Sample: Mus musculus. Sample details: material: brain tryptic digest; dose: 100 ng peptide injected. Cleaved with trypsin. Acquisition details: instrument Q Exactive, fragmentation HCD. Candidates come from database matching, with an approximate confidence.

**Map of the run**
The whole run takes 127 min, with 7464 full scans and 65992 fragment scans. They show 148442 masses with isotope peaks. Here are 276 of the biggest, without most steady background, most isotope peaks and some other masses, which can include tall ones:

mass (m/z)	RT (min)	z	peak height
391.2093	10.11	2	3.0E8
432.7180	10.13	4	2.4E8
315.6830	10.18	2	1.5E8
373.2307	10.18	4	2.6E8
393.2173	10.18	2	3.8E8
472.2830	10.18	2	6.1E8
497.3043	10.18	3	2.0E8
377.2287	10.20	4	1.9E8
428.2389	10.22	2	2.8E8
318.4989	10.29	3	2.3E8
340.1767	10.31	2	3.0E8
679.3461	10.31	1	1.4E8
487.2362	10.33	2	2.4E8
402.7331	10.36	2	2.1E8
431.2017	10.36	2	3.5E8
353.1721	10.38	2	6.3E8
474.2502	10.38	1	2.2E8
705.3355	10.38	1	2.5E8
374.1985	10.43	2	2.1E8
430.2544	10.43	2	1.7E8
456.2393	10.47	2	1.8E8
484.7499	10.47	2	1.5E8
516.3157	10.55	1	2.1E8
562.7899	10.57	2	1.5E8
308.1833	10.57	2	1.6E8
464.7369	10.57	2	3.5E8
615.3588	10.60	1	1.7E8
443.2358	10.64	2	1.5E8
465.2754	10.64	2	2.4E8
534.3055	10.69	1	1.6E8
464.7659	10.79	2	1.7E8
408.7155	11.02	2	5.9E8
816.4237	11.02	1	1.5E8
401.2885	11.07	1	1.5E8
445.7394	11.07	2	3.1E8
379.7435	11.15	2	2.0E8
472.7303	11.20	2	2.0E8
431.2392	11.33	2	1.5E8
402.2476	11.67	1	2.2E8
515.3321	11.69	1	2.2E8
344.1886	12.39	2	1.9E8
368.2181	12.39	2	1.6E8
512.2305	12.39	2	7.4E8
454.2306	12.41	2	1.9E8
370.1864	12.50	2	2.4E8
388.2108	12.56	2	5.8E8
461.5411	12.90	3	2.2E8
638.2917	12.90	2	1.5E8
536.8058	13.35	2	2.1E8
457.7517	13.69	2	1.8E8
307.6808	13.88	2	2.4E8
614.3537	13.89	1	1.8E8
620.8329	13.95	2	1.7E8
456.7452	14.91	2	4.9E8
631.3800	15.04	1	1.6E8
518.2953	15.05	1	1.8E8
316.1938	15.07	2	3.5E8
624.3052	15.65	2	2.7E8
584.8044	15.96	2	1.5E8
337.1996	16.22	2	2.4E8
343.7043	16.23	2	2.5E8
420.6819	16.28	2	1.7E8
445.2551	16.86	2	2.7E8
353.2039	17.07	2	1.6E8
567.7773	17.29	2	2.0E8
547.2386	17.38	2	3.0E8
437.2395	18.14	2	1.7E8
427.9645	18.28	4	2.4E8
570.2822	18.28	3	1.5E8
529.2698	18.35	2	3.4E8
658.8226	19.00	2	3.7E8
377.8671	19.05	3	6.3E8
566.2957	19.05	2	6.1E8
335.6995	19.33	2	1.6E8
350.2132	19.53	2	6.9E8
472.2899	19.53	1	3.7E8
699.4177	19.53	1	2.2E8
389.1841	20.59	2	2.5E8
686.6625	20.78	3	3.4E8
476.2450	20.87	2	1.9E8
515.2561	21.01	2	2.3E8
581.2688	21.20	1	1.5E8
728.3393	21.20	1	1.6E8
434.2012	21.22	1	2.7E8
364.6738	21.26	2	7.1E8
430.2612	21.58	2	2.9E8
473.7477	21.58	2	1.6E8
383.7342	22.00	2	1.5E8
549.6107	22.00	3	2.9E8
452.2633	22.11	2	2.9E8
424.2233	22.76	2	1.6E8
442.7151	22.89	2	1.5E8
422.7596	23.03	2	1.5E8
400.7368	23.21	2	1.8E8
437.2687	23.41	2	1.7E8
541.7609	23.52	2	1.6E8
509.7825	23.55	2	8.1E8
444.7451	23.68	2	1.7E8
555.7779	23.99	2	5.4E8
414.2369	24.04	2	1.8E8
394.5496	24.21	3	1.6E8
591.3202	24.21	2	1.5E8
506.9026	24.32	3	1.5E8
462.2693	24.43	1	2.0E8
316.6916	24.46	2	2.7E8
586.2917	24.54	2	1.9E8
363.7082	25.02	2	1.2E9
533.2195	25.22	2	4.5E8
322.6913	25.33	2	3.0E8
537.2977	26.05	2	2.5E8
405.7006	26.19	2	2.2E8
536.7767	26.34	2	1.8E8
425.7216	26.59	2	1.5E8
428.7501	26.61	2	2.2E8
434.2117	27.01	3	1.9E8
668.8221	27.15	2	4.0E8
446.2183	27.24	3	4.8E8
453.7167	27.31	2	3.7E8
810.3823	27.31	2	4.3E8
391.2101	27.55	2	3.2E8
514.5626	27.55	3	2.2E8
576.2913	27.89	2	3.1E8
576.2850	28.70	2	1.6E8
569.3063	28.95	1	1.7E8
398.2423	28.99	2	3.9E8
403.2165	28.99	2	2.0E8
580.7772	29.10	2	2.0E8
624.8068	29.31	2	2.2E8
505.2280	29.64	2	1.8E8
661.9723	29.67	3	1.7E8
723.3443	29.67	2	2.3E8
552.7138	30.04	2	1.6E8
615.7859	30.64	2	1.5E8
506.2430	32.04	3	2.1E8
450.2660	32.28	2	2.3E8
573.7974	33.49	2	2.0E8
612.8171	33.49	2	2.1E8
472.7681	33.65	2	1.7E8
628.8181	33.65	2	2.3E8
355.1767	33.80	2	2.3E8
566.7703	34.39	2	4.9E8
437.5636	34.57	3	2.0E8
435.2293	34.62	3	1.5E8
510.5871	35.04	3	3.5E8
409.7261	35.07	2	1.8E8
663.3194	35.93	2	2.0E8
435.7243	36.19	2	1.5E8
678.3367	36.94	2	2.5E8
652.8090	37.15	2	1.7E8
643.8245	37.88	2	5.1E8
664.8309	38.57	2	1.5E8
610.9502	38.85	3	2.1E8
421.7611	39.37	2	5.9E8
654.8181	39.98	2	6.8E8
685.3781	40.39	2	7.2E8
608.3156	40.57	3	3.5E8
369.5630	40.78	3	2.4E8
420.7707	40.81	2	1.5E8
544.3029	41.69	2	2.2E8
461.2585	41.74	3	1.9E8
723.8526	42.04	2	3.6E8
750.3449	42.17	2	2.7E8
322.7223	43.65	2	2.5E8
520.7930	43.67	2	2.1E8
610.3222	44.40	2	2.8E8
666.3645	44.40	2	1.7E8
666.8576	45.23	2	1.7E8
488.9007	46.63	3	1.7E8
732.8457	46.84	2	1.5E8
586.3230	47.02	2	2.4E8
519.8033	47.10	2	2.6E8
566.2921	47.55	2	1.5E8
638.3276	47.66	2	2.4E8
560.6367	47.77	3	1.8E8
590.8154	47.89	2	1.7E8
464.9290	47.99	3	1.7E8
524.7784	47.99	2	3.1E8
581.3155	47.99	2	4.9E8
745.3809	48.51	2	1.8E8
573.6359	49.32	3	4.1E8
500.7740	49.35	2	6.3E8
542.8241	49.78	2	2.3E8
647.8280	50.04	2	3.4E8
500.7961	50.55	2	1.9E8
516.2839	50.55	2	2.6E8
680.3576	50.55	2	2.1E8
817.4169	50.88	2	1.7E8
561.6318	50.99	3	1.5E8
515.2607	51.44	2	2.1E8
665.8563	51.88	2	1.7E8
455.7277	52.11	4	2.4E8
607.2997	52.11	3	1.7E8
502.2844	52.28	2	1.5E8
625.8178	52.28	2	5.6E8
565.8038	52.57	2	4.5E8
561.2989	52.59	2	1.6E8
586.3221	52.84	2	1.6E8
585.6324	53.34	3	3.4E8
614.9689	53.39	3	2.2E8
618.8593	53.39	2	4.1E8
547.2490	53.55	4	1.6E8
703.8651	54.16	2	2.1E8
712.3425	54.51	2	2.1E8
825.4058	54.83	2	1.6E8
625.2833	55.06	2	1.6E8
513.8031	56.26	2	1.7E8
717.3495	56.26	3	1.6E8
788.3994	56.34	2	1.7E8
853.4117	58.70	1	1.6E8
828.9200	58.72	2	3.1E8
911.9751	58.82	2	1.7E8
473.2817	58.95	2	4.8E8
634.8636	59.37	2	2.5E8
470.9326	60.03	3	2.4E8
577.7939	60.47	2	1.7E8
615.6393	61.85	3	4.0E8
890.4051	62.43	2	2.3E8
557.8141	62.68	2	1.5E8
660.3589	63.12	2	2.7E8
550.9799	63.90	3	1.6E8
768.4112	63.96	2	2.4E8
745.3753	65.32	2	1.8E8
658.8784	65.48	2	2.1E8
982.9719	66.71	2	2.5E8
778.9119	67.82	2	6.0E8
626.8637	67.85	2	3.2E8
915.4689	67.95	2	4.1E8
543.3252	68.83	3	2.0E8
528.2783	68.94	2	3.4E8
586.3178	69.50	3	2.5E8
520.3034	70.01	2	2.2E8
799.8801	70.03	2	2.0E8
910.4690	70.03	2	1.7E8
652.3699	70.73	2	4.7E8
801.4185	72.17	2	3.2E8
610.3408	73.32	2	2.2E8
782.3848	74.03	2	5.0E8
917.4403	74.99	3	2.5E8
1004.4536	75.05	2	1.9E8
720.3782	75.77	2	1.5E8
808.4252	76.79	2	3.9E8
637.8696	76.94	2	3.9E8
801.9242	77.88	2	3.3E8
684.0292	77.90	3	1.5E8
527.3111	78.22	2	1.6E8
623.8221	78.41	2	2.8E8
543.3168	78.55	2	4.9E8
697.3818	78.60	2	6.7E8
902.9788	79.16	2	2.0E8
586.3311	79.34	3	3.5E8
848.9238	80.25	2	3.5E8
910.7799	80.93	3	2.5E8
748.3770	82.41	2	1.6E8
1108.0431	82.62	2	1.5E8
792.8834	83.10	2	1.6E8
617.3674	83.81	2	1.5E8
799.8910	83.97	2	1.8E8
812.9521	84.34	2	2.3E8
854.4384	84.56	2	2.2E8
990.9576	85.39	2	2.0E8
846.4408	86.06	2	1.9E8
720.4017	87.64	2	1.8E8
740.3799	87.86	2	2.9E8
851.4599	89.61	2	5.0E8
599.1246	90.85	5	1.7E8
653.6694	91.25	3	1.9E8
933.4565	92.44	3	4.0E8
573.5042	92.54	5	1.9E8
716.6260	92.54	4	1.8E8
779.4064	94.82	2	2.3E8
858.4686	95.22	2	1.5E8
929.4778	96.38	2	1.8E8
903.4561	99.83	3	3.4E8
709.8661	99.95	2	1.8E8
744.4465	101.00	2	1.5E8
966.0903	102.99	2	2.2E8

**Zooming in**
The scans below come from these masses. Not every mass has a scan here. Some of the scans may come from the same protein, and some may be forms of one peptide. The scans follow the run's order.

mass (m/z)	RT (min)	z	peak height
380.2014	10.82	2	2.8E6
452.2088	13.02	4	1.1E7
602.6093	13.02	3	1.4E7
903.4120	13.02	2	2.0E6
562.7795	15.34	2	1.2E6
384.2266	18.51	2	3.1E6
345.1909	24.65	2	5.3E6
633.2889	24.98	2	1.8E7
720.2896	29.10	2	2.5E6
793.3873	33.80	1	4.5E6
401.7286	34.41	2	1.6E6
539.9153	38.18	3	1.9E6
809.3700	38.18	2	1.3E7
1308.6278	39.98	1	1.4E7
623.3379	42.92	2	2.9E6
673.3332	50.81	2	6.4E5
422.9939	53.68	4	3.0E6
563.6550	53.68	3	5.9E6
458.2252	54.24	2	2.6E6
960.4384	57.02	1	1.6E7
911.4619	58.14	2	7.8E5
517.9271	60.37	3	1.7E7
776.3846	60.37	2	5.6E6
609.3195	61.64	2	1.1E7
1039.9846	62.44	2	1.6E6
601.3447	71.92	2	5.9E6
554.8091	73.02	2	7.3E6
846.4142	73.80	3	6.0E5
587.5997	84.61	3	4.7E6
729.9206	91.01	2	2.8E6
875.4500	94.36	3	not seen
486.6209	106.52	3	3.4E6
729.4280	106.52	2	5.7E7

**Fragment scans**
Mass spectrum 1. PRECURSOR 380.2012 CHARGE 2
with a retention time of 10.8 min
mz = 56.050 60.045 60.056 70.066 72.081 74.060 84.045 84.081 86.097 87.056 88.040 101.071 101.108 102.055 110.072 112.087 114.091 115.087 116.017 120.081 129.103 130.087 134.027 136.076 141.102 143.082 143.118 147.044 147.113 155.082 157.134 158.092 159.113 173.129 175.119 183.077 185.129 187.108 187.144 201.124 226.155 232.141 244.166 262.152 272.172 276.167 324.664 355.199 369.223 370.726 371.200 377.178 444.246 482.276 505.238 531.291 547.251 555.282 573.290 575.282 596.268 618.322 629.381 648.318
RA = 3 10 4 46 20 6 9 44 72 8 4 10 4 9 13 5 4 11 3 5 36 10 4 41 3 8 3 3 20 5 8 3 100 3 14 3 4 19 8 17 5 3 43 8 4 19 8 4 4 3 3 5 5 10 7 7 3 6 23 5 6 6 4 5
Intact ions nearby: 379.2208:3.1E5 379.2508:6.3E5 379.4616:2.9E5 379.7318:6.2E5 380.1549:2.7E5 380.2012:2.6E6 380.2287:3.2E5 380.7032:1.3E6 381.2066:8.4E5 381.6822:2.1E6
Peaks accounted for: 60.045 a1 | 70.066 Imm-P | 72.081 Imm-V | 84.045 Imm-E-H2O | 84.081 Imm-K-NH3 | 101.108 Imm-K | 102.055 Imm-E | 129.103 y1-H2O | 130.087 y1-NH3 | 147.113 y1 | 159.113 a2 | 187.108 b2 | 226.155 y2-H2O | 244.166 y2 | 355.199 y3-H2O | 444.246 y4 | 555.282 y5-H2O | 573.290 y5
Match: SVEAEPK 0.95

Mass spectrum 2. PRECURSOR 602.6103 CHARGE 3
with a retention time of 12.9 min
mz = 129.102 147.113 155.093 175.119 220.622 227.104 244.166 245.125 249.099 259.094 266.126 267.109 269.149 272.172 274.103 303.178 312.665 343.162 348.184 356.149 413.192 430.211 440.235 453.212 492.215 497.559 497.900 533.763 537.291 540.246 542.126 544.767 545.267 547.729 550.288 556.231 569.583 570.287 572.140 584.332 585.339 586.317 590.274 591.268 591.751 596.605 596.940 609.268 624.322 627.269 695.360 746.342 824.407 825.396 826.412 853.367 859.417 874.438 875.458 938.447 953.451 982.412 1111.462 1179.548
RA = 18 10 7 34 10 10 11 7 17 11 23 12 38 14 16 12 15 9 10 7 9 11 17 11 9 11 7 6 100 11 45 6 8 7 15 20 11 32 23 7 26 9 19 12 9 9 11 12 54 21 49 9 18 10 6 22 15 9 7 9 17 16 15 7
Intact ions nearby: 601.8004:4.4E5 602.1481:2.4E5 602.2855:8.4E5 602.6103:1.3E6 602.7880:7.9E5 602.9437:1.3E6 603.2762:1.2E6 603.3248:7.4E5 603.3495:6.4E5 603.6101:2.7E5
Peaks accounted for: 175.119 y1 | 220.622 y3++ | 227.104 internal-PE | 249.099 internal-EH-H2O | 259.094 internal-EE | 266.126 internal-HQ | 267.109 internal-EH | 269.149 y4++ | 303.178 y2 | 312.665 y5++ | 348.184 y6++ | 440.235 y3 | 453.212 b4 | 497.559 y13+++ | 537.291 y4 | 540.246 b5 | 556.231 b10++ | 569.583 y15+++ | 590.274 y10++ | 591.751 b11++ | 596.605 prec-H2O+++ | 596.940 prec-H2O+++ M+1 | 609.268 b6-H2O | 624.322 y5 | 627.269 b6 | 695.360 y6 | 824.407 y7 | 853.367 b8 | 953.451 y8 | 982.412 b9 | 1111.462 b10 | 1179.548 y10
Match: VSEHSSPEEEASPHQR 0.99

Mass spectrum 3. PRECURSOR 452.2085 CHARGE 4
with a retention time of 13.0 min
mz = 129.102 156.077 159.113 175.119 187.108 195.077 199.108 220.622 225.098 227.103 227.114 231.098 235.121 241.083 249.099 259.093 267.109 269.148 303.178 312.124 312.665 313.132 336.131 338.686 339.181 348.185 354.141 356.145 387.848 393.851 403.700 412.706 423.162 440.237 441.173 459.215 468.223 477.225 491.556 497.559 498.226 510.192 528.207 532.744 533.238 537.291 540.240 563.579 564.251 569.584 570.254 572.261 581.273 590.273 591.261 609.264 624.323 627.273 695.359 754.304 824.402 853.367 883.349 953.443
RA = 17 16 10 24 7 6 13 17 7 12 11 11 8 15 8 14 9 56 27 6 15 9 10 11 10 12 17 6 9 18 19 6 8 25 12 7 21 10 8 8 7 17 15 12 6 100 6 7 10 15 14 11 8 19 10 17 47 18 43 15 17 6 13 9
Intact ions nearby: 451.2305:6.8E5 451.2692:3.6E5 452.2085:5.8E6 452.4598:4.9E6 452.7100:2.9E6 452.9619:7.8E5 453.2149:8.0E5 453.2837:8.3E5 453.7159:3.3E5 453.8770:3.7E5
The same neutral mass as scan 2, at another charge and at about the same time. The peaks in common include scan 2's y5++, y6, y6++, y7, y8, y10++, y13+++ and y15+++.
Peaks accounted for: 159.113 a2 | 175.119 y1 | 187.108 b2 | 199.108 internal-PE-CO | 220.622 y3++ | 225.098 internal-HS | 227.103 internal-PE | 231.098 internal-EE-CO | 235.121 internal-PH | 241.083 internal-EE-H2O | 249.099 internal-EH-H2O | 259.093 internal-EE | 267.109 internal-EH | 269.148 y4++ | 303.178 y2 | 312.665 y5++ | 336.131 internal-SEH-H2O | 339.181 y6-H2O++ | 348.185 y6++ | 354.141 internal-SEH | 356.145 internal-PEE | 393.851 y10+++ | 403.700 y7-H2O++ | 412.706 y7++ | 440.237 y3 | 441.173 internal-SEHS | 468.223 y8-H2O++ | 477.225 y8++ | 497.559 y13+++ | 532.744 y9-H2O++ | 533.238 y9-NH3++ | 537.291 y4 | 540.240 b5 | 569.584 y15+++ | 581.273 y10-H2O++ | 590.273 y10++ | 609.264 b6-H2O | 624.323 y5 | 627.273 b6 | 695.359 y6 | 824.402 y7 | 853.367 b8 | 953.443 y8
Match: VSEHSSPEEEASPHQR 0.99

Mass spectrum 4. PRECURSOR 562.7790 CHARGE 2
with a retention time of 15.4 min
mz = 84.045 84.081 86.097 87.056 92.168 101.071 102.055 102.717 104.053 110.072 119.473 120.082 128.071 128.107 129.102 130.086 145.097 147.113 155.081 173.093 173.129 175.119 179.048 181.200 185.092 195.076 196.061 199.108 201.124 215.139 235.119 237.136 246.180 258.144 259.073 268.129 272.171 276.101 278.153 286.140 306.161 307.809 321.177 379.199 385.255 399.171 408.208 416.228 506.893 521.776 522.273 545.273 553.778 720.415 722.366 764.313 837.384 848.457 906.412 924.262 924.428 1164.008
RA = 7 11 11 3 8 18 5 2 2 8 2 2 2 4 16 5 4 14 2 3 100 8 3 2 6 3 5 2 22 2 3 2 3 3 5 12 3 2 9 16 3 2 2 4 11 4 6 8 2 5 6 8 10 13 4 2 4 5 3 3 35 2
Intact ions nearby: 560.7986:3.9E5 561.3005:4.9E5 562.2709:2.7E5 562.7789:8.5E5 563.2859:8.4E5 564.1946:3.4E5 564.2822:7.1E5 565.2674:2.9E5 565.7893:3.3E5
Peaks accounted for: 84.081 Imm-K-NH3 | 86.097 Imm-L/I | 87.056 Imm-N | 129.102 y1-H2O | 130.086 y1-NH3 | 147.113 y1 | 173.129 a2 | 201.124 b2 | 321.177 y3 | 408.208 y4 | 722.366 y7 | 906.412 y9-H2O | 924.428 y9
Match: TVSDNSLSSSK 0.99

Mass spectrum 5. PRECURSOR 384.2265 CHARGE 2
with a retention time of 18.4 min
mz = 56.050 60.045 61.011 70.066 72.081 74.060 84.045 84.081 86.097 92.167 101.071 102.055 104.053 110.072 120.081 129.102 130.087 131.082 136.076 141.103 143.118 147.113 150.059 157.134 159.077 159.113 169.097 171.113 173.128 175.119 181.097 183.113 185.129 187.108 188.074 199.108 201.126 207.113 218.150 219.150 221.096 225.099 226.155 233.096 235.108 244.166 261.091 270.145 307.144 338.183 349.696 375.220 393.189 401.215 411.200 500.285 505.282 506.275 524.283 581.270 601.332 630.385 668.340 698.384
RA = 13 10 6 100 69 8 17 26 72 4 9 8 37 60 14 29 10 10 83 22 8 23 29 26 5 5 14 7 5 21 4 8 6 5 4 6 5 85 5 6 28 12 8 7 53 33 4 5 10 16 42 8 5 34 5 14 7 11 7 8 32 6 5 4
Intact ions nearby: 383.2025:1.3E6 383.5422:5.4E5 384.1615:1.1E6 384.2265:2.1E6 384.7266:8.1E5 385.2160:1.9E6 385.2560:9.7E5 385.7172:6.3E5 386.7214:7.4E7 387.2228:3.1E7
Peaks accounted for: 60.045 Imm-S | 70.066 Imm-P | 72.081 Imm-V | 84.081 Imm-K-NH3 | 86.097 Imm-L/I | 110.072 Imm-H | 129.102 y1-H2O | 130.087 y1-NH3 | 147.113 y1 | 225.099 b2 | 226.155 y2-H2O | 244.166 y2 | 375.220 prec-H2O++ | 393.189 b4-H2O | 411.200 b4 | 506.275 b5-H2O | 524.283 b5 | 630.385 y6
Match: HSVSLPK 0.99

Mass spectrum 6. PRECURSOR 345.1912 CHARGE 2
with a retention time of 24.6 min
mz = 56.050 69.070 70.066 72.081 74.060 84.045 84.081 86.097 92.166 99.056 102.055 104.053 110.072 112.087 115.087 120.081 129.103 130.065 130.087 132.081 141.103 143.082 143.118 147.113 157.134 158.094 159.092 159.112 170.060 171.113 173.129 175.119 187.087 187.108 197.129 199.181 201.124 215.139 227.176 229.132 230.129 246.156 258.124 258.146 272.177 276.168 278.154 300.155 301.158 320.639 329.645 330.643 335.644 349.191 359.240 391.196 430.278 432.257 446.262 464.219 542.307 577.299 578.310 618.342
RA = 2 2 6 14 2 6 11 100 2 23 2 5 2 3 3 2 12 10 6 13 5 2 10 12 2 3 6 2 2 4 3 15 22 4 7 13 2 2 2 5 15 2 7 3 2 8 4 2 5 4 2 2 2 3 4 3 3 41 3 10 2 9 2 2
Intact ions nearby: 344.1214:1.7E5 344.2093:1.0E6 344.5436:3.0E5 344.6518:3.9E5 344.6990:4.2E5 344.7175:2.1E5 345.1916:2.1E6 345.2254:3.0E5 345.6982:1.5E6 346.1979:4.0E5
Peaks accounted for: 86.097 Imm-L/I | 104.053 Imm-M | 112.087 Imm-R-NH3 | 158.094 y1-NH3 | 175.119 y1 | 229.132 y2-NH3 | 246.156 y2 | 301.158 y6-NH3++ | 359.240 y3 | 430.278 y4 | 618.342 y6
Match: AGMALAR 0.99

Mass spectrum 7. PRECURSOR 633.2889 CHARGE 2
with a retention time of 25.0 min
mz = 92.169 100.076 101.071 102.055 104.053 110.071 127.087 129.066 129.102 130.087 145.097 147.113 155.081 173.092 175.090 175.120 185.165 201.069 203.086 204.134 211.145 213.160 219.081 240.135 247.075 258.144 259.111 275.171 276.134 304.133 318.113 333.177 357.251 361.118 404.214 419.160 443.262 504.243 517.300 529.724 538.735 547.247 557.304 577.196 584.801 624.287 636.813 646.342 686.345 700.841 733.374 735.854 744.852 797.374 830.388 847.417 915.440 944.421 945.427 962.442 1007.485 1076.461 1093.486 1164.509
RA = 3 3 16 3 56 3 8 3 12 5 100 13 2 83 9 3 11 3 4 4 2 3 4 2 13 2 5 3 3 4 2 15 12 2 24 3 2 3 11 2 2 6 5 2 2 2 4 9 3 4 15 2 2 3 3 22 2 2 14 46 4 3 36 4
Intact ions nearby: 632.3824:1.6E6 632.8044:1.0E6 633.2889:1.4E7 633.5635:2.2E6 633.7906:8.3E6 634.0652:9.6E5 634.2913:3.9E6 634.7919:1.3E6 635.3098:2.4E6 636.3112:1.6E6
Peaks accounted for: 101.071 internal-AG-CO | 102.055 Imm-E | 104.053 Imm-M | 129.066 internal-AG | 129.102 y1-H2O | 130.087 y1-NH3 | 145.097 a2 | 147.113 y1 | 155.081 b2-H2O | 173.092 b2 | 175.090 internal-AM-CO | 203.086 internal-AM | 219.081 internal-MD-CO | 247.075 internal-MD | 258.144 y2-H2O | 304.133 b3 | 318.113 internal-AMD | 333.177 y3 | 361.118 internal-MDN | 404.214 y4 | 419.160 b4 | 517.300 y5 | 538.735 y10-NH3++ | 547.247 y10++ | 624.287 prec-H2O++ | 646.342 y6 | 733.374 y7 | 830.388 y8-NH3 | 847.417 y8 | 962.442 y9 | 1076.461 y10-NH3 | 1093.486 y10
Match: TAMDNSEIAGEK 0.99
Probably mixed in: SEGHEEKPLPPAQSQTQEGGPAAGK, 4+, precursor 633.32. Ions: 204.134 y2 | 275.171 y3 | 443.262 y5 | 557.304 y7 | 686.345 y8 | 1007.485 b9

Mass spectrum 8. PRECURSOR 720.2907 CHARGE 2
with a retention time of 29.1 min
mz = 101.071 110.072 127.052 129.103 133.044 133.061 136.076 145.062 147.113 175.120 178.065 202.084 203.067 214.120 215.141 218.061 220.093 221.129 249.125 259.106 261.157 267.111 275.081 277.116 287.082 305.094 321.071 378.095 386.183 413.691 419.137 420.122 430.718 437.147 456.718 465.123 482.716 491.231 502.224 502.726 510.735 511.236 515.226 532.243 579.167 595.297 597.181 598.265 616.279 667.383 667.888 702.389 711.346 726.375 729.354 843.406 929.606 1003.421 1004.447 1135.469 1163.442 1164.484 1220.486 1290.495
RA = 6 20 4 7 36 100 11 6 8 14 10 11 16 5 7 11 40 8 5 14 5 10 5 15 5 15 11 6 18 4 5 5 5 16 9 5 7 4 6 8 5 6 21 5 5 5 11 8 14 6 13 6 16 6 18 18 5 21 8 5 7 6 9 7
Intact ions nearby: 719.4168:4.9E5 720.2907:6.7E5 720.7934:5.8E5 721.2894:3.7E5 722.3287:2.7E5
Peaks accounted for: 110.072 Imm-H | 127.052 internal-GS-H2O | 133.044 Imm-C(cam) | 133.061 y1 | 145.062 internal-GS | 202.084 y2-H2O | 203.067 y2-NH3 | 215.141 internal-TL | 218.061 internal-C[Carbamidomethyl]G | 220.093 y2 | 221.129 a2 | 249.125 b2 | 259.106 y3-H2O | 267.111 internal-HE | 275.081 internal-NC[Carbamidomethyl] | 277.116 y3 | 287.082 internal-C[Carbamidomethyl]GS-H2O | 305.094 internal-C[Carbamidomethyl]GS | 321.071 internal-C[Carbamidomethyl]C[Carbamidomethyl] | 386.183 b3 | 413.691 b7-NH3++ | 419.137 y4-H2O | 420.122 y4-NH3 | 437.147 y4 | 465.123 internal-C[Carbamidomethyl]C[Carbamidomethyl]GS | 502.224 b8++ | 502.726 b8++ M+1 | 515.226 b4 | 579.167 y5-H2O | 597.181 y5 | 598.265 b5-H2O | 616.279 b5 | 711.346 b6-H2O | 729.354 b6 | 843.406 b7 | 1003.421 b8 | 1135.469 a9 | 1163.442 b9 | 1220.486 b10 | 1290.495 b11-NH3
Match: TFHETLNC[Carbamidomethyl]C[Carbamidomethyl]GSN 0.99

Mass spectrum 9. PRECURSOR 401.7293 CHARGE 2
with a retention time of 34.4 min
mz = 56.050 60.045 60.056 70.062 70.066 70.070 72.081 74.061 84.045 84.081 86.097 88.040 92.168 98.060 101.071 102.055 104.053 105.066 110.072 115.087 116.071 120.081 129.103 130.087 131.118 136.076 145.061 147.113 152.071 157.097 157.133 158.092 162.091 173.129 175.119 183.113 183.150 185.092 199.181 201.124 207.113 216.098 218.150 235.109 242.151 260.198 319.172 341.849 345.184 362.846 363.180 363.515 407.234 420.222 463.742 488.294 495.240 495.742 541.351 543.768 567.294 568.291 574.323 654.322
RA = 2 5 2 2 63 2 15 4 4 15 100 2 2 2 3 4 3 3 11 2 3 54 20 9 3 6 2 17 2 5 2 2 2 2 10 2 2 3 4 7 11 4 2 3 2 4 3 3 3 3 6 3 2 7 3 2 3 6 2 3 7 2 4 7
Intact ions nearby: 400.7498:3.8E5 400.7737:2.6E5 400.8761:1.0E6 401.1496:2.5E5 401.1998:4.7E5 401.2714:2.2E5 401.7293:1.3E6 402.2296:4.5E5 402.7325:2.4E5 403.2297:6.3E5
Peaks accounted for: 60.045 a1 | 70.066 Imm-P | 72.081 Imm-V | 84.045 Imm-Q-NH3 | 84.081 Imm-K-NH3 | 86.097 Imm-L/I | 101.071 Imm-Q | 104.053 Imm-M | 129.103 y1-H2O | 130.087 y1-NH3 | 147.113 y1 | 216.098 b2 | 260.198 y2 | 488.294 y4
Match: SQVPMIK 0.85

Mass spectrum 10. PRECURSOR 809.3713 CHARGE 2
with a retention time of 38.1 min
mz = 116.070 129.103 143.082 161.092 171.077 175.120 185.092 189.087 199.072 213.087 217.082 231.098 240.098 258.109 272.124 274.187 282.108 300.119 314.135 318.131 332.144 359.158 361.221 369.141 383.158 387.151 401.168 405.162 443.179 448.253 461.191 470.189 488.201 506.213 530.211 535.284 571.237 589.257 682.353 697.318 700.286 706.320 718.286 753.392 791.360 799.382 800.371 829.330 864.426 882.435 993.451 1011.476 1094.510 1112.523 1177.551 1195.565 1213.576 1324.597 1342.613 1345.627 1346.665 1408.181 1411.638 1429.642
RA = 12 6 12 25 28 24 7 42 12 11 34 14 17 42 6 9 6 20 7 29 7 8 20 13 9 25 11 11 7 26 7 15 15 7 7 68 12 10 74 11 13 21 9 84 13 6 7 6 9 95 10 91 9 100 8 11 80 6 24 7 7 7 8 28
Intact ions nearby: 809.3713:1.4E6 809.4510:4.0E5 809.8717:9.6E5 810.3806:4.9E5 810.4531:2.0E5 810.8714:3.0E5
Peaks accounted for: 161.092 a2 | 171.077 b2-H2O | 175.120 y1 | 189.087 b2 | 199.072 internal-SE-H2O | 213.087 internal-ET-H2O | 217.082 internal-SE | 231.098 internal-ET | 258.109 b3-H2O | 274.187 y2 | 300.119 internal-TSE-H2O | 314.135 internal-ETT-H2O | 318.131 internal-TSE | 332.144 internal-ETT | 361.221 y3 | 387.151 b4-H2O | 405.162 b4 | 448.253 y4 | 461.191 internal-ETTE | 488.201 b5-H2O | 506.213 b5 | 535.284 y5 | 682.353 y6 | 706.320 y13-H2O++ | 718.286 b7-H2O | 753.392 y7 | 864.426 y8-H2O | 882.435 y8 | 1011.476 y9 | 1094.510 y10-H2O | 1112.523 y10 | 1195.565 y11-H2O | 1213.576 y11 | 1324.597 y12-H2O | 1342.613 y12 | 1411.638 y13-H2O | 1429.642 y13
Match: STSETTEEAFSSSVR 0.99

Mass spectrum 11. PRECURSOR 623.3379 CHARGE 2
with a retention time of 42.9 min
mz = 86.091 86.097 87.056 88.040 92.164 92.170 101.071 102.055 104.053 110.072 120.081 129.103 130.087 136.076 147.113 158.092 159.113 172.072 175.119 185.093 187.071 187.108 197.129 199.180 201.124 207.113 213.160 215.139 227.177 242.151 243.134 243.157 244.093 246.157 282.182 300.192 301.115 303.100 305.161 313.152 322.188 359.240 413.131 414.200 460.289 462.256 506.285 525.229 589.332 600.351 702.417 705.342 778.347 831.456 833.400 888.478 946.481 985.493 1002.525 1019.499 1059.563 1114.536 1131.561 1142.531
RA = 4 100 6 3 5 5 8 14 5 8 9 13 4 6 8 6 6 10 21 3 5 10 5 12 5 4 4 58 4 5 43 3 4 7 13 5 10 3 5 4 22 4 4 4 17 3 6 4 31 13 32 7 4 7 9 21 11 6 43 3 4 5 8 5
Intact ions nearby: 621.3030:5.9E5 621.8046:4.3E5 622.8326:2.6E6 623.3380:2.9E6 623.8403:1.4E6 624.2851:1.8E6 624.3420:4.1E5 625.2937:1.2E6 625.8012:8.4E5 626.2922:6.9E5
Peaks accounted for: 86.097 Imm-L/I | 87.056 Imm-N | 101.071 Imm-Q | 102.055 Imm-E | 129.103 y1-H2O | 130.087 y1-NH3 | 147.113 y1 | 159.113 a2 | 187.108 b2 | 282.182 b3-H2O | 300.192 b3 | 462.256 y4 | 705.342 y6 | 833.400 y7 | 946.481 y8 | 1059.563 y9
Match: VSLLQNESVEK 0.95
Probably mixed in: LENGEIETIAR, 2+, precursor 622.83. Ions: 175.119 y1 | 243.134 b2 | 246.157 y2 | 359.240 y3 | 414.200 b4 | 460.289 y4 | 589.332 y5 | 702.417 y6 | 831.456 y7 | 888.478 y8 | 1002.525 y9 | 1131.561 y10

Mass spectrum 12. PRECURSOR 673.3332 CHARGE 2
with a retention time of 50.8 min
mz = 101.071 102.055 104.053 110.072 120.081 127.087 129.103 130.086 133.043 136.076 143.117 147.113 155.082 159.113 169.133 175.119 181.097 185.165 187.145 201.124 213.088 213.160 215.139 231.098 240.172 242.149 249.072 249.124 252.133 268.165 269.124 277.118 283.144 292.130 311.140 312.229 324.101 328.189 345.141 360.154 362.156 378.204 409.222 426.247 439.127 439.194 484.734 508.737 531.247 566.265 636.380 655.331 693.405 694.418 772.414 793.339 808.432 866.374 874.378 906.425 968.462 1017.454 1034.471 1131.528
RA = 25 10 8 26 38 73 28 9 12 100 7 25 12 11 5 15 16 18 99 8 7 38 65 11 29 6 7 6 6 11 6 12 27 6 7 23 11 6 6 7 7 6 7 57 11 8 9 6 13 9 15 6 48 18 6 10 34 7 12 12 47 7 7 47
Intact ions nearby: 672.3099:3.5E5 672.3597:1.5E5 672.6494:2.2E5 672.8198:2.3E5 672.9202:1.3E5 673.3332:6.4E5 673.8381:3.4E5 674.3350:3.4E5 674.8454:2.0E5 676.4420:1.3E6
Peaks accounted for: 127.087 internal-GP-CO | 133.043 Imm-C(cam) | 136.076 Imm-Y | 155.082 internal-GP | 175.119 y1 | 187.145 a2 | 215.139 b2 | 252.133 internal-PGP | 268.165 internal-GPL | 324.101 internal-YC[Carbamidomethyl] | 378.204 b3 | 409.222 y4-NH3 | 426.247 y4 | 439.127 internal-YC[Carbamidomethyl]D | 484.734 y9++ | 566.265 y10++ | 636.380 y6 | 693.405 y7 | 808.432 y8 | 968.462 y9 | 1131.528 y10
Match: TLYC[Carbamidomethyl]DGPLPGPR 0.99

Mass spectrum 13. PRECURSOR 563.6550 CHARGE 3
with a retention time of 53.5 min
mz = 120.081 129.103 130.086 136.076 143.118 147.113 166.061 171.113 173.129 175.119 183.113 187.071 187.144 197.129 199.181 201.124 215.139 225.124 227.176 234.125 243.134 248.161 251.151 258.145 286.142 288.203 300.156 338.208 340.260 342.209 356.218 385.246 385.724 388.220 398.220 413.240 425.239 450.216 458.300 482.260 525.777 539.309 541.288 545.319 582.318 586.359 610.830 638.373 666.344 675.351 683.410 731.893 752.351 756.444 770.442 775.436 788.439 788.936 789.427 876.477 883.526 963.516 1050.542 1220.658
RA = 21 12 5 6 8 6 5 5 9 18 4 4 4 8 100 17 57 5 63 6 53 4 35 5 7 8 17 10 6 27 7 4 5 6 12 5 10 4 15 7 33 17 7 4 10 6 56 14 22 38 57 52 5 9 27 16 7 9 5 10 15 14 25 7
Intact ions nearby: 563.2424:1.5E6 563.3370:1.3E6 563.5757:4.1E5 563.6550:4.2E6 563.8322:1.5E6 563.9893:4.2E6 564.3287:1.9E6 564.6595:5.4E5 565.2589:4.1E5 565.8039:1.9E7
Peaks accounted for: 143.118 internal-GI-CO | 171.113 internal-GI | 173.129 internal-IS-CO | 175.119 y1 | 183.113 internal-IS-H2O | 187.071 internal-EG | 199.181 a2 | 201.124 internal-IS | 215.139 internal-LE-CO | 225.124 internal-LE-H2O | 227.176 b2 | 243.134 internal-LE | 251.151 internal-HL | 258.145 internal-GIS | 288.203 y2 | 300.156 internal-LEG | 338.208 internal-LLE-H2O | 340.260 b3 | 356.218 internal-LLE | 388.220 y6++ | 413.240 internal-LLEG | 482.260 y8++ | 525.777 y9++ | 539.309 y4 | 582.318 y10++ | 610.830 y11++ | 638.373 y5 | 666.344 y12-H2O++ | 675.351 y12++ | 731.893 y13++ | 775.436 y6 | 788.439 y14++ | 788.936 y14++ M+1 | 876.477 y7 | 963.516 y8 | 1050.542 y9 | 1220.658 y11
Match: LLLEGISSTHVNHLR 0.99

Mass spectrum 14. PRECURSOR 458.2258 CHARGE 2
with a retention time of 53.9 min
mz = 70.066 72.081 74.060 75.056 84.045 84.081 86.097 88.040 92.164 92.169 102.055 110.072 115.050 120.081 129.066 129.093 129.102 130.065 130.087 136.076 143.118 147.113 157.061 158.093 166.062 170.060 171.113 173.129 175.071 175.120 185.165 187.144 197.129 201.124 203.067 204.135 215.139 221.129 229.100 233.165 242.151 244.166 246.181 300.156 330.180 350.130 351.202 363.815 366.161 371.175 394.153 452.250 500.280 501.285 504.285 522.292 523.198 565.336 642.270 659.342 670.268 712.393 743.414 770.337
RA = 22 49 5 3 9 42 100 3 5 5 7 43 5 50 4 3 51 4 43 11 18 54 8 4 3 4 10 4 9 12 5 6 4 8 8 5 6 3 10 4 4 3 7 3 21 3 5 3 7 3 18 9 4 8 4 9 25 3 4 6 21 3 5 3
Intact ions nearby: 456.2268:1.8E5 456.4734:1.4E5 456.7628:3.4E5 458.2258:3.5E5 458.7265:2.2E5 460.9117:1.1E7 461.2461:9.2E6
Peaks accounted for: 72.081 Imm-V | 84.045 Imm-E-H2O | 84.081 Imm-K-NH3 | 86.097 Imm-L/I | 102.055 Imm-E | 110.072 Imm-H | 120.081 Imm-F | 129.102 y1-H2O | 130.087 y1-NH3 | 147.113 y1 | 229.100 a2 | 246.181 y2 | 330.180 y5++ | 366.161 a3 | 394.153 b3 | 504.285 y4-H2O | 522.292 y4 | 523.198 b4 | 642.270 a5 | 670.268 b5
Match: C[Pyro-carbamidomethyl]LHEFVK 0.65

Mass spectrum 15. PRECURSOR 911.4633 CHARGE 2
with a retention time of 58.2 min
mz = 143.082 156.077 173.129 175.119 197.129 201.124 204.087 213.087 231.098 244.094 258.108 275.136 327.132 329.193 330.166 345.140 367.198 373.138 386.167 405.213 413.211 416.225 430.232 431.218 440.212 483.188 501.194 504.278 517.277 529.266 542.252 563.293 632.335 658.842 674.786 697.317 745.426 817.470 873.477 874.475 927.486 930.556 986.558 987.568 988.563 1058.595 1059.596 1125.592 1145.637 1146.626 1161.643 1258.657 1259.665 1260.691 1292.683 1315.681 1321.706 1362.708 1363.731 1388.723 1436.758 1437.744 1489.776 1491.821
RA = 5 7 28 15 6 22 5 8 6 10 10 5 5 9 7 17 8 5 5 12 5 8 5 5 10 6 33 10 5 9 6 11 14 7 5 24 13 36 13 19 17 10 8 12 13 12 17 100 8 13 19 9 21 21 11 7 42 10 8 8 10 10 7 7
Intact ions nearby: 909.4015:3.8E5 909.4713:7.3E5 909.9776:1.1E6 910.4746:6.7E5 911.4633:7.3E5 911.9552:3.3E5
Peaks accounted for: 175.119 y1 | 258.108 b3 | 329.193 y3 | 367.198 internal-PTPA | 373.138 internal-EQD | 386.167 b4 | 416.225 y4 | 440.212 internal-QDPV | 483.188 b5-H2O | 501.194 b5 | 517.277 y5 | 563.293 y11++ | 697.317 b7 | 927.486 y9 | 1125.592 y11 | 1321.706 y13
Match: AGEQDPVPTPAELTSPGR 0.99

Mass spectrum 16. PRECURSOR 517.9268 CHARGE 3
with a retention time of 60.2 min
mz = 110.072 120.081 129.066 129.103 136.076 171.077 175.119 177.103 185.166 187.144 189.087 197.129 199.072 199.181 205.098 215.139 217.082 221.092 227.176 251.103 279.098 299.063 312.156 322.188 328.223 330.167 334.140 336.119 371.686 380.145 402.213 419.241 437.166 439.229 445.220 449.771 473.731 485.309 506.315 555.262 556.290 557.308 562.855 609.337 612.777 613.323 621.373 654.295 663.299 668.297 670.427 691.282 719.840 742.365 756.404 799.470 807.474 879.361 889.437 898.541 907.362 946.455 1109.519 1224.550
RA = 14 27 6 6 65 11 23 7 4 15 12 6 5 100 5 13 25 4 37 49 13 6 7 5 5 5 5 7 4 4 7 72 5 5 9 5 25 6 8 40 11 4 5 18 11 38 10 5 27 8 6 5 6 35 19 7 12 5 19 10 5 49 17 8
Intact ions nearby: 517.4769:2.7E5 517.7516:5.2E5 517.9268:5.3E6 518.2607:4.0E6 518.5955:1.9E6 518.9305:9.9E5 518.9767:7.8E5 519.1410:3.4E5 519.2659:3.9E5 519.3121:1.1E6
Peaks accounted for: 110.072 Imm-H | 120.081 Imm-F | 136.076 Imm-Y | 175.119 y1 | 177.103 internal-GF-CO | 187.144 internal-LT-CO | 189.087 internal-TD-CO | 197.129 internal-LT-H2O | 199.072 internal-TD-H2O | 199.181 a2 | 205.098 internal-GF | 215.139 internal-LT | 217.082 internal-TD | 221.092 internal-YG | 227.176 b2 | 251.103 internal-DY-CO | 279.098 internal-DY | 312.156 internal-LTD-H2O | 322.188 y2 | 328.223 b3 | 330.167 internal-LTD | 334.140 internal-GFE | 336.119 internal-DYG | 371.686 y6++ | 380.145 internal-TDY | 402.213 y3-NH3 | 419.241 y3 | 437.166 internal-TDYG | 445.220 y7++ | 473.731 y8++ | 555.262 y9++ | 612.777 y10++ | 613.323 y5 | 654.295 y11-H2O++ | 663.299 y11++ | 719.840 y12++ | 742.365 y6 | 889.437 y7 | 946.455 y8 | 1109.519 y9 | 1224.550 y10
Match: ILTDYGFEGHPFR 0.99

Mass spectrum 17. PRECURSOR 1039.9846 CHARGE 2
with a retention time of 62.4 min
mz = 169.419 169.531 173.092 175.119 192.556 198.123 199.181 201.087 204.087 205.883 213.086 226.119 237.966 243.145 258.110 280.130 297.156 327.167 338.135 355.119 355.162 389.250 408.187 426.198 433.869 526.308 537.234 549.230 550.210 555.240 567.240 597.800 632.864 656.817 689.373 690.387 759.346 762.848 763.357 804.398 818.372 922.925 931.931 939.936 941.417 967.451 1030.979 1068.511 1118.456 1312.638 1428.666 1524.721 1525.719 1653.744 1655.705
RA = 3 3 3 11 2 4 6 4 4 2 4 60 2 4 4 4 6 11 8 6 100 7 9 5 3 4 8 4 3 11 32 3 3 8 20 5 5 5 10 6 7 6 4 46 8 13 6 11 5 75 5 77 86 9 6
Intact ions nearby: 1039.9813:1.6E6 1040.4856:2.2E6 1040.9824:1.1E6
Peaks accounted for: 173.092 a2 | 175.119 y1 | 198.123 internal-PQ-CO | 201.087 b2 | 213.086 internal-PD | 226.119 internal-PQ | 258.110 internal-QE | 280.130 b3-H2O | 297.156 internal-APQ | 355.162 internal-PQE | 389.250 y3 | 408.187 b4-H2O | 426.198 b4 | 526.308 y4 | 537.234 b5-H2O | 555.240 b5 | 567.240 internal-PQEPD | 656.817 y10++ | 689.373 y5 | 762.848 y12++ | 804.398 y6 | 818.372 y13-H2O++ | 939.936 y15++ | 967.451 y7 | 1030.979 prec-H2O++ | 1068.511 y8 | 1312.638 y10 | 1524.721 y12 | 1525.719 y12 M+1 | 1653.744 y13
Match: EAPQEPDPFTYDYHTLR 0.99

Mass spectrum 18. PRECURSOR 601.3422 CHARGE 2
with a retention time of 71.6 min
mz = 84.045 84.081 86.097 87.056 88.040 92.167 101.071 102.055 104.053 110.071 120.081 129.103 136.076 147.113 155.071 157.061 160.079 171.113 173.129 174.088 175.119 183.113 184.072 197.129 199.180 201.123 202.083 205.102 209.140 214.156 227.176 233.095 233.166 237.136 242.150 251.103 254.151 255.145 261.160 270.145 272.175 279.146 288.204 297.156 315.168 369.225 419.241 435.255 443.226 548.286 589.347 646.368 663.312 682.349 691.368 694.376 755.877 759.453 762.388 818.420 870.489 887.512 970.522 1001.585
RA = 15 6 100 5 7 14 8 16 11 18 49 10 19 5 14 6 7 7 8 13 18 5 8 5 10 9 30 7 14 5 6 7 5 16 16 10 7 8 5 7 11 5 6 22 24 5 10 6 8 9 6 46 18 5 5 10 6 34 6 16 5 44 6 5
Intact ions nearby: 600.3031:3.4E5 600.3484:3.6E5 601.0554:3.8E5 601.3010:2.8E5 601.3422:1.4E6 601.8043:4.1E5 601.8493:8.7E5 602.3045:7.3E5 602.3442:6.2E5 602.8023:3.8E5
Peaks accounted for: 84.045 Imm-Q-NH3 | 84.081 Imm-K-NH3 | 86.097 Imm-L/I | 87.056 a1 | 101.071 Imm-Q | 129.103 y1-H2O | 147.113 y1 | 174.088 a2 | 184.072 b2-H2O | 202.083 b2 | 297.156 b3-H2O | 315.168 b3 | 870.489 b7 | 887.512 y7
Match: NSILWQKANK 0.98

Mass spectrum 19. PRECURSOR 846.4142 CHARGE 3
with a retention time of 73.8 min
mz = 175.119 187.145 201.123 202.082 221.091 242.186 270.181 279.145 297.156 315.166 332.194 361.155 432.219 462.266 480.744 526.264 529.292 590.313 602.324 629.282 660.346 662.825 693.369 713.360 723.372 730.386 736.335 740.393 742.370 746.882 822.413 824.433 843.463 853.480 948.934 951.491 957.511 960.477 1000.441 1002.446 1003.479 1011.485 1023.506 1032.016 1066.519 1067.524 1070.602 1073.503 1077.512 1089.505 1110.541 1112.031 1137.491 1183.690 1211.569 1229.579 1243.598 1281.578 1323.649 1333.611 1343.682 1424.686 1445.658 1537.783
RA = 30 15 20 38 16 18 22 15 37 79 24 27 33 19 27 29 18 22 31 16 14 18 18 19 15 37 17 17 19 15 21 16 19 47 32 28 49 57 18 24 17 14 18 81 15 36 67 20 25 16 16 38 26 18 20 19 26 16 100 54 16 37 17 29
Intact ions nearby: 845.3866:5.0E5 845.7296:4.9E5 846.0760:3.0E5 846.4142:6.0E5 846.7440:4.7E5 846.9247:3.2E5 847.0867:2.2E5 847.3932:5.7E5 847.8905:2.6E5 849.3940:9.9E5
Peaks accounted for: 202.082 b2 | 297.156 b3-H2O | 315.166 b3 | 361.155 internal-SLC[Carbamidomethyl] | 629.282 y4 | 1000.441 b10 | 1023.506 y18-NH3++ | 1032.016 y18++ | 1112.031 y19++ | 1323.649 y10 | 1424.686 y11 | 1537.783 b15
Match: NSLC[Carbamidomethyl]PSGGNILTPLLQQDC[Carbamidomethyl]H[Carbamidomethyl]QK 0.35

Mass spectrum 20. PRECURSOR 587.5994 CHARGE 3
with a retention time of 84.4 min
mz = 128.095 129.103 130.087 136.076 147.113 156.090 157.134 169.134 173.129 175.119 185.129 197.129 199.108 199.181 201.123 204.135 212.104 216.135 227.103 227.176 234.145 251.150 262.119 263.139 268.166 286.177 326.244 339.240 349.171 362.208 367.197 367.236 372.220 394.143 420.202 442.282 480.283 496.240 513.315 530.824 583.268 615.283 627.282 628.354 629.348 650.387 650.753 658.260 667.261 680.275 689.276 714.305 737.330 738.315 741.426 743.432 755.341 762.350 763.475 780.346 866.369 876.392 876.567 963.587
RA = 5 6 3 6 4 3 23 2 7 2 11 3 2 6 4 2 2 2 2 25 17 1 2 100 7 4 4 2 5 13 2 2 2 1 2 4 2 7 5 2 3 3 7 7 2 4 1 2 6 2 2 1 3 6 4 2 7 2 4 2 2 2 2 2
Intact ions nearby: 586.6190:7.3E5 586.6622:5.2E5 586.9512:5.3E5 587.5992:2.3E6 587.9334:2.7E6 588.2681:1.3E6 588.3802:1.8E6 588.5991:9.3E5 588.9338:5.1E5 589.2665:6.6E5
Peaks accounted for: 129.103 y1-H2O | 130.087 y1-NH3 | 147.113 y1 | 216.135 y2-H2O | 234.145 y2 | 349.171 y3 | 496.240 y9++ | 615.283 y11++
Match: MAAEEHTLQDTGQDSK 0.30 / KDSGDYTITAEN[Deamidated]SSGSK 0.25
The fragments do not clearly separate these candidates.

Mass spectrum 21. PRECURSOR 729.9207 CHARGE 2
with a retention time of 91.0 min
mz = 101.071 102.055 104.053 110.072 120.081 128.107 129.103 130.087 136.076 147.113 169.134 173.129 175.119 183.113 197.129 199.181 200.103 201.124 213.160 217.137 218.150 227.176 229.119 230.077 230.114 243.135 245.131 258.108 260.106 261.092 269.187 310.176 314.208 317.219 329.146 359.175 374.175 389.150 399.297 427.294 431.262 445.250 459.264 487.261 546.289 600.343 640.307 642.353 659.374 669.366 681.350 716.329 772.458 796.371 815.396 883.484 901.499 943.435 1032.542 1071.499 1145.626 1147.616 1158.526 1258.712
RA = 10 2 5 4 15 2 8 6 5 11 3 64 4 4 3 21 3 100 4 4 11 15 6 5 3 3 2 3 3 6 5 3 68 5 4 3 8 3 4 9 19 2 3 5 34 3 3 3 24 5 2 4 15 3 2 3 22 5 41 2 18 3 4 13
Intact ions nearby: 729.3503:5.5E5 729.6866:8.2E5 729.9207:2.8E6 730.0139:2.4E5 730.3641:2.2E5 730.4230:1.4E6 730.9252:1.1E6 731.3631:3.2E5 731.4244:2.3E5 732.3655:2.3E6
Peaks accounted for: 102.055 Imm-E | 104.053 Imm-M | 129.103 y1-H2O | 130.087 y1-NH3 | 147.113 y1 | 173.129 a2 | 183.113 b2-H2O | 199.181 internal-LI-CO | 201.124 b2 | 213.160 internal-VL | 217.137 internal-IM-CO | 218.150 y2 | 227.176 internal-LI | 229.119 internal-IN[Deamidated] | 230.077 internal-N[Deamidated]N | 243.135 internal-EL | 245.131 internal-IM | 261.092 internal-ME | 314.208 b3 | 317.219 y3 | 329.146 internal-N[Deamidated]NV | 374.175 internal-IME | 399.297 a4 | 427.294 b4 | 431.262 y4 | 487.261 internal-LIME | 546.289 y5 | 642.353 y6-NH3 | 659.374 y6 | 669.366 b6-H2O | 772.458 y7 | 883.484 y8-H2O | 901.499 y8 | 1032.542 y9 | 1145.626 y10 | 1258.712 y11
Match: TVLIMELIN[Deamidated]NVAK 0.95

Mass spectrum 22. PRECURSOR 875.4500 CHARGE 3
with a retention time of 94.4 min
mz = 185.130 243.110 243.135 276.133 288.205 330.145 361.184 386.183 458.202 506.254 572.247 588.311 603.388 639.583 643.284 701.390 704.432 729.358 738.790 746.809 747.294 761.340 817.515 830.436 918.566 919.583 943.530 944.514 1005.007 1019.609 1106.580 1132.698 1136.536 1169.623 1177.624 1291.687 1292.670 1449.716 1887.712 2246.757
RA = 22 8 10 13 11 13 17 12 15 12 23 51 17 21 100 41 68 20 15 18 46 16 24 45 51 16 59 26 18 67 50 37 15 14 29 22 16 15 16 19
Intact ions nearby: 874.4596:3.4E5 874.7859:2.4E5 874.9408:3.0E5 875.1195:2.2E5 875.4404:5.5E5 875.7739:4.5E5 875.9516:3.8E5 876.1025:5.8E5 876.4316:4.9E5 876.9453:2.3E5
Peaks accounted for: 288.205 y2 | 386.183 b3 | 603.388 y5 | 704.432 y6 | 729.358 b6 | 746.809 b13++ | 817.515 y7 | 918.566 y8 | 1005.007 y18++ | 1019.609 y9 | 1132.698 y10
Match: TFHETLNC[Carbamidomethyl]C[Carbamidomethyl]GSNALTTLTTTILR 0.90

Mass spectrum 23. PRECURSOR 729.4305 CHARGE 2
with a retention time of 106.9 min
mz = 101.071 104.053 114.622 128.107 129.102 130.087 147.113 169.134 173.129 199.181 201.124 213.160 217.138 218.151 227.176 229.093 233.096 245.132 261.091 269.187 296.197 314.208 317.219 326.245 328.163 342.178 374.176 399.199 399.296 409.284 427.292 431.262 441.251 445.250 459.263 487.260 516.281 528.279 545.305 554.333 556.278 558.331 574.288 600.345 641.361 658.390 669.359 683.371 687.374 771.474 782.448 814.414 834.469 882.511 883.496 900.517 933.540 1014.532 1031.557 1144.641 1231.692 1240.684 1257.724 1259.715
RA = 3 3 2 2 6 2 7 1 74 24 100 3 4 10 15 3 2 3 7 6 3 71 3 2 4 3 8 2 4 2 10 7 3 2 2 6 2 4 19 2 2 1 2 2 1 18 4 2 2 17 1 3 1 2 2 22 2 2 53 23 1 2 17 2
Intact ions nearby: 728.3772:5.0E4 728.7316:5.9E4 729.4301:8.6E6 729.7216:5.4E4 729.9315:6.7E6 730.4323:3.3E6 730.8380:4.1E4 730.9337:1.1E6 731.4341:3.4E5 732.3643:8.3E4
Compared with scan 21, the neutral mass is about 0.98 Da lighter. The peaks in common include that scan's b2, b3, b4, y1, y2, y3 and y4. Moved by the same mass: scan 21's y5 to 545.305, y6 to 658.390, y7 to 771.474, y8 to 900.517, y9 to 1031.557.
Peaks accounted for: 104.053 Imm-M | 129.102 y1-H2O | 130.087 y1-NH3 | 147.113 y1 | 173.129 a2 | 199.181 internal-LI-CO | 201.124 b2 | 213.160 internal-VL | 217.138 internal-IM-CO | 218.151 y2 | 227.176 internal-LI | 229.093 internal-NN | 233.096 internal-ME-CO | 245.132 internal-IM | 261.091 internal-ME | 296.197 b3-H2O | 314.208 b3 | 317.219 y3 | 326.245 internal-VLI | 328.163 internal-NNV | 342.178 internal-INN | 374.176 internal-IME | 399.199 internal-NNVA | 399.296 a4 | 409.284 b4-H2O | 427.292 b4 | 431.262 y4 | 487.260 internal-LIME | 516.281 y9++ | 528.279 y5-NH3 | 545.305 y5 | 558.331 b5 | 641.361 y6-NH3 | 658.390 y6 | 669.359 b6-H2O | 687.374 b6 | 771.474 y7 | 782.448 b7-H2O | 882.511 y8-H2O | 883.496 y8-NH3 | 900.517 y8 | 1014.532 y9-NH3 | 1031.557 y9 | 1144.641 y10 | 1257.724 y11
Match: TVLIMELINNVAK 0.99

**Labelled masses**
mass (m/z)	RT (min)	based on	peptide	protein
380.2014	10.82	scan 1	SVEAEPK	Osbpl1a
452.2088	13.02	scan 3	VSEHSSPEEEASPHQR	Ppp1r1b
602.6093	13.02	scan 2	VSEHSSPEEEASPHQR	Ppp1r1b
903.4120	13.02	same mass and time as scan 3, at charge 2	VSEHSSPEEEASPHQR	Ppp1r1b
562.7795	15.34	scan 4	TVSDNSLSSSK	Fnbp1
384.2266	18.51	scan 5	HSVSLPK	Apool
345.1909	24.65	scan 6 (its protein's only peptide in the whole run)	AGMALAR	Sptssa (rests on one peptide)
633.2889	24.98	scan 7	TAMDNSEIAGEK	Immt
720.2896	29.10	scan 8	TFHETLNC[Carbamidomethyl]C[Carbamidomethyl]GSN	Cd81
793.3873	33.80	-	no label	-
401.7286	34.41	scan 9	SQVPMIK	Traf3
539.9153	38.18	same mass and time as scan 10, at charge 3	STSETTEEAFSSSVR	Immt
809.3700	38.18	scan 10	STSETTEEAFSSSVR	Immt
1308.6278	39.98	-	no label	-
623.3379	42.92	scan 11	VSLLQNESVEK	Traf3
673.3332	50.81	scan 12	TLYC[Carbamidomethyl]DGPLPGPR	Ajm1
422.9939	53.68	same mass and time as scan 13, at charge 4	LLLEGISSTHVNHLR	Sh3glb2
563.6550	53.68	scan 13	LLLEGISSTHVNHLR	Sh3glb2
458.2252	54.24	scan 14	C[Pyro-carbamidomethyl]LHEFVK (uncertain)	Sh3glb2, if the peptide is right
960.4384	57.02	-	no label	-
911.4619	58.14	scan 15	AGEQDPVPTPAELTSPGR	Sorbs1
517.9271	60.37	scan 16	ILTDYGFEGHPFR	Ndufs3
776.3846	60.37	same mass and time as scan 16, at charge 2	ILTDYGFEGHPFR	Ndufs3
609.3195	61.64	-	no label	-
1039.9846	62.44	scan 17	EAPQEPDPFTYDYHTLR	Fxyd1
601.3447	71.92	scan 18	NSILWQKANK	Ttn
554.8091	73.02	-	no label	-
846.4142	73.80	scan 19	NSLC[Carbamidomethyl]PSGGNILTPLLQQDC[Carbamidomethyl]H[Carbamidomethyl]QK (only a guess)	Cd81, if the peptide is right
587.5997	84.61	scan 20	MAAEEHTLQDTGQDSK (only a guess)	-
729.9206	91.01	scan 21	TVLIMELIN[Deamidated]NVAK	Atp5f1b
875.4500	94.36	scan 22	TFHETLNC[Carbamidomethyl]C[Carbamidomethyl]GSNALTTLTTTILR	Cd81
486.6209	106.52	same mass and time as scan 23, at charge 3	TVLIMELINNVAK	Atp5f1b
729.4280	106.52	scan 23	TVLIMELINNVAK	Atp5f1b

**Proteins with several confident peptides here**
- Scans 7 and 10: 2 peptides of MICOS complex subunit Mic60 (Immt, Q8CAQ8). These scans cover residues 180-194 and 257-268 of its 757 residues.
- Scans 8 and 22: 2 peptides of CD81 antigen (Cd81, P35762). These scans cover residues 149-171 of its 236 residues. Scan 19 may belong here too.
- Scans 9 and 11: 2 peptides of TNF receptor-associated factor 3 (Traf3, Q60803). These scans cover residues 181-187 and 273-283 of its 567 residues.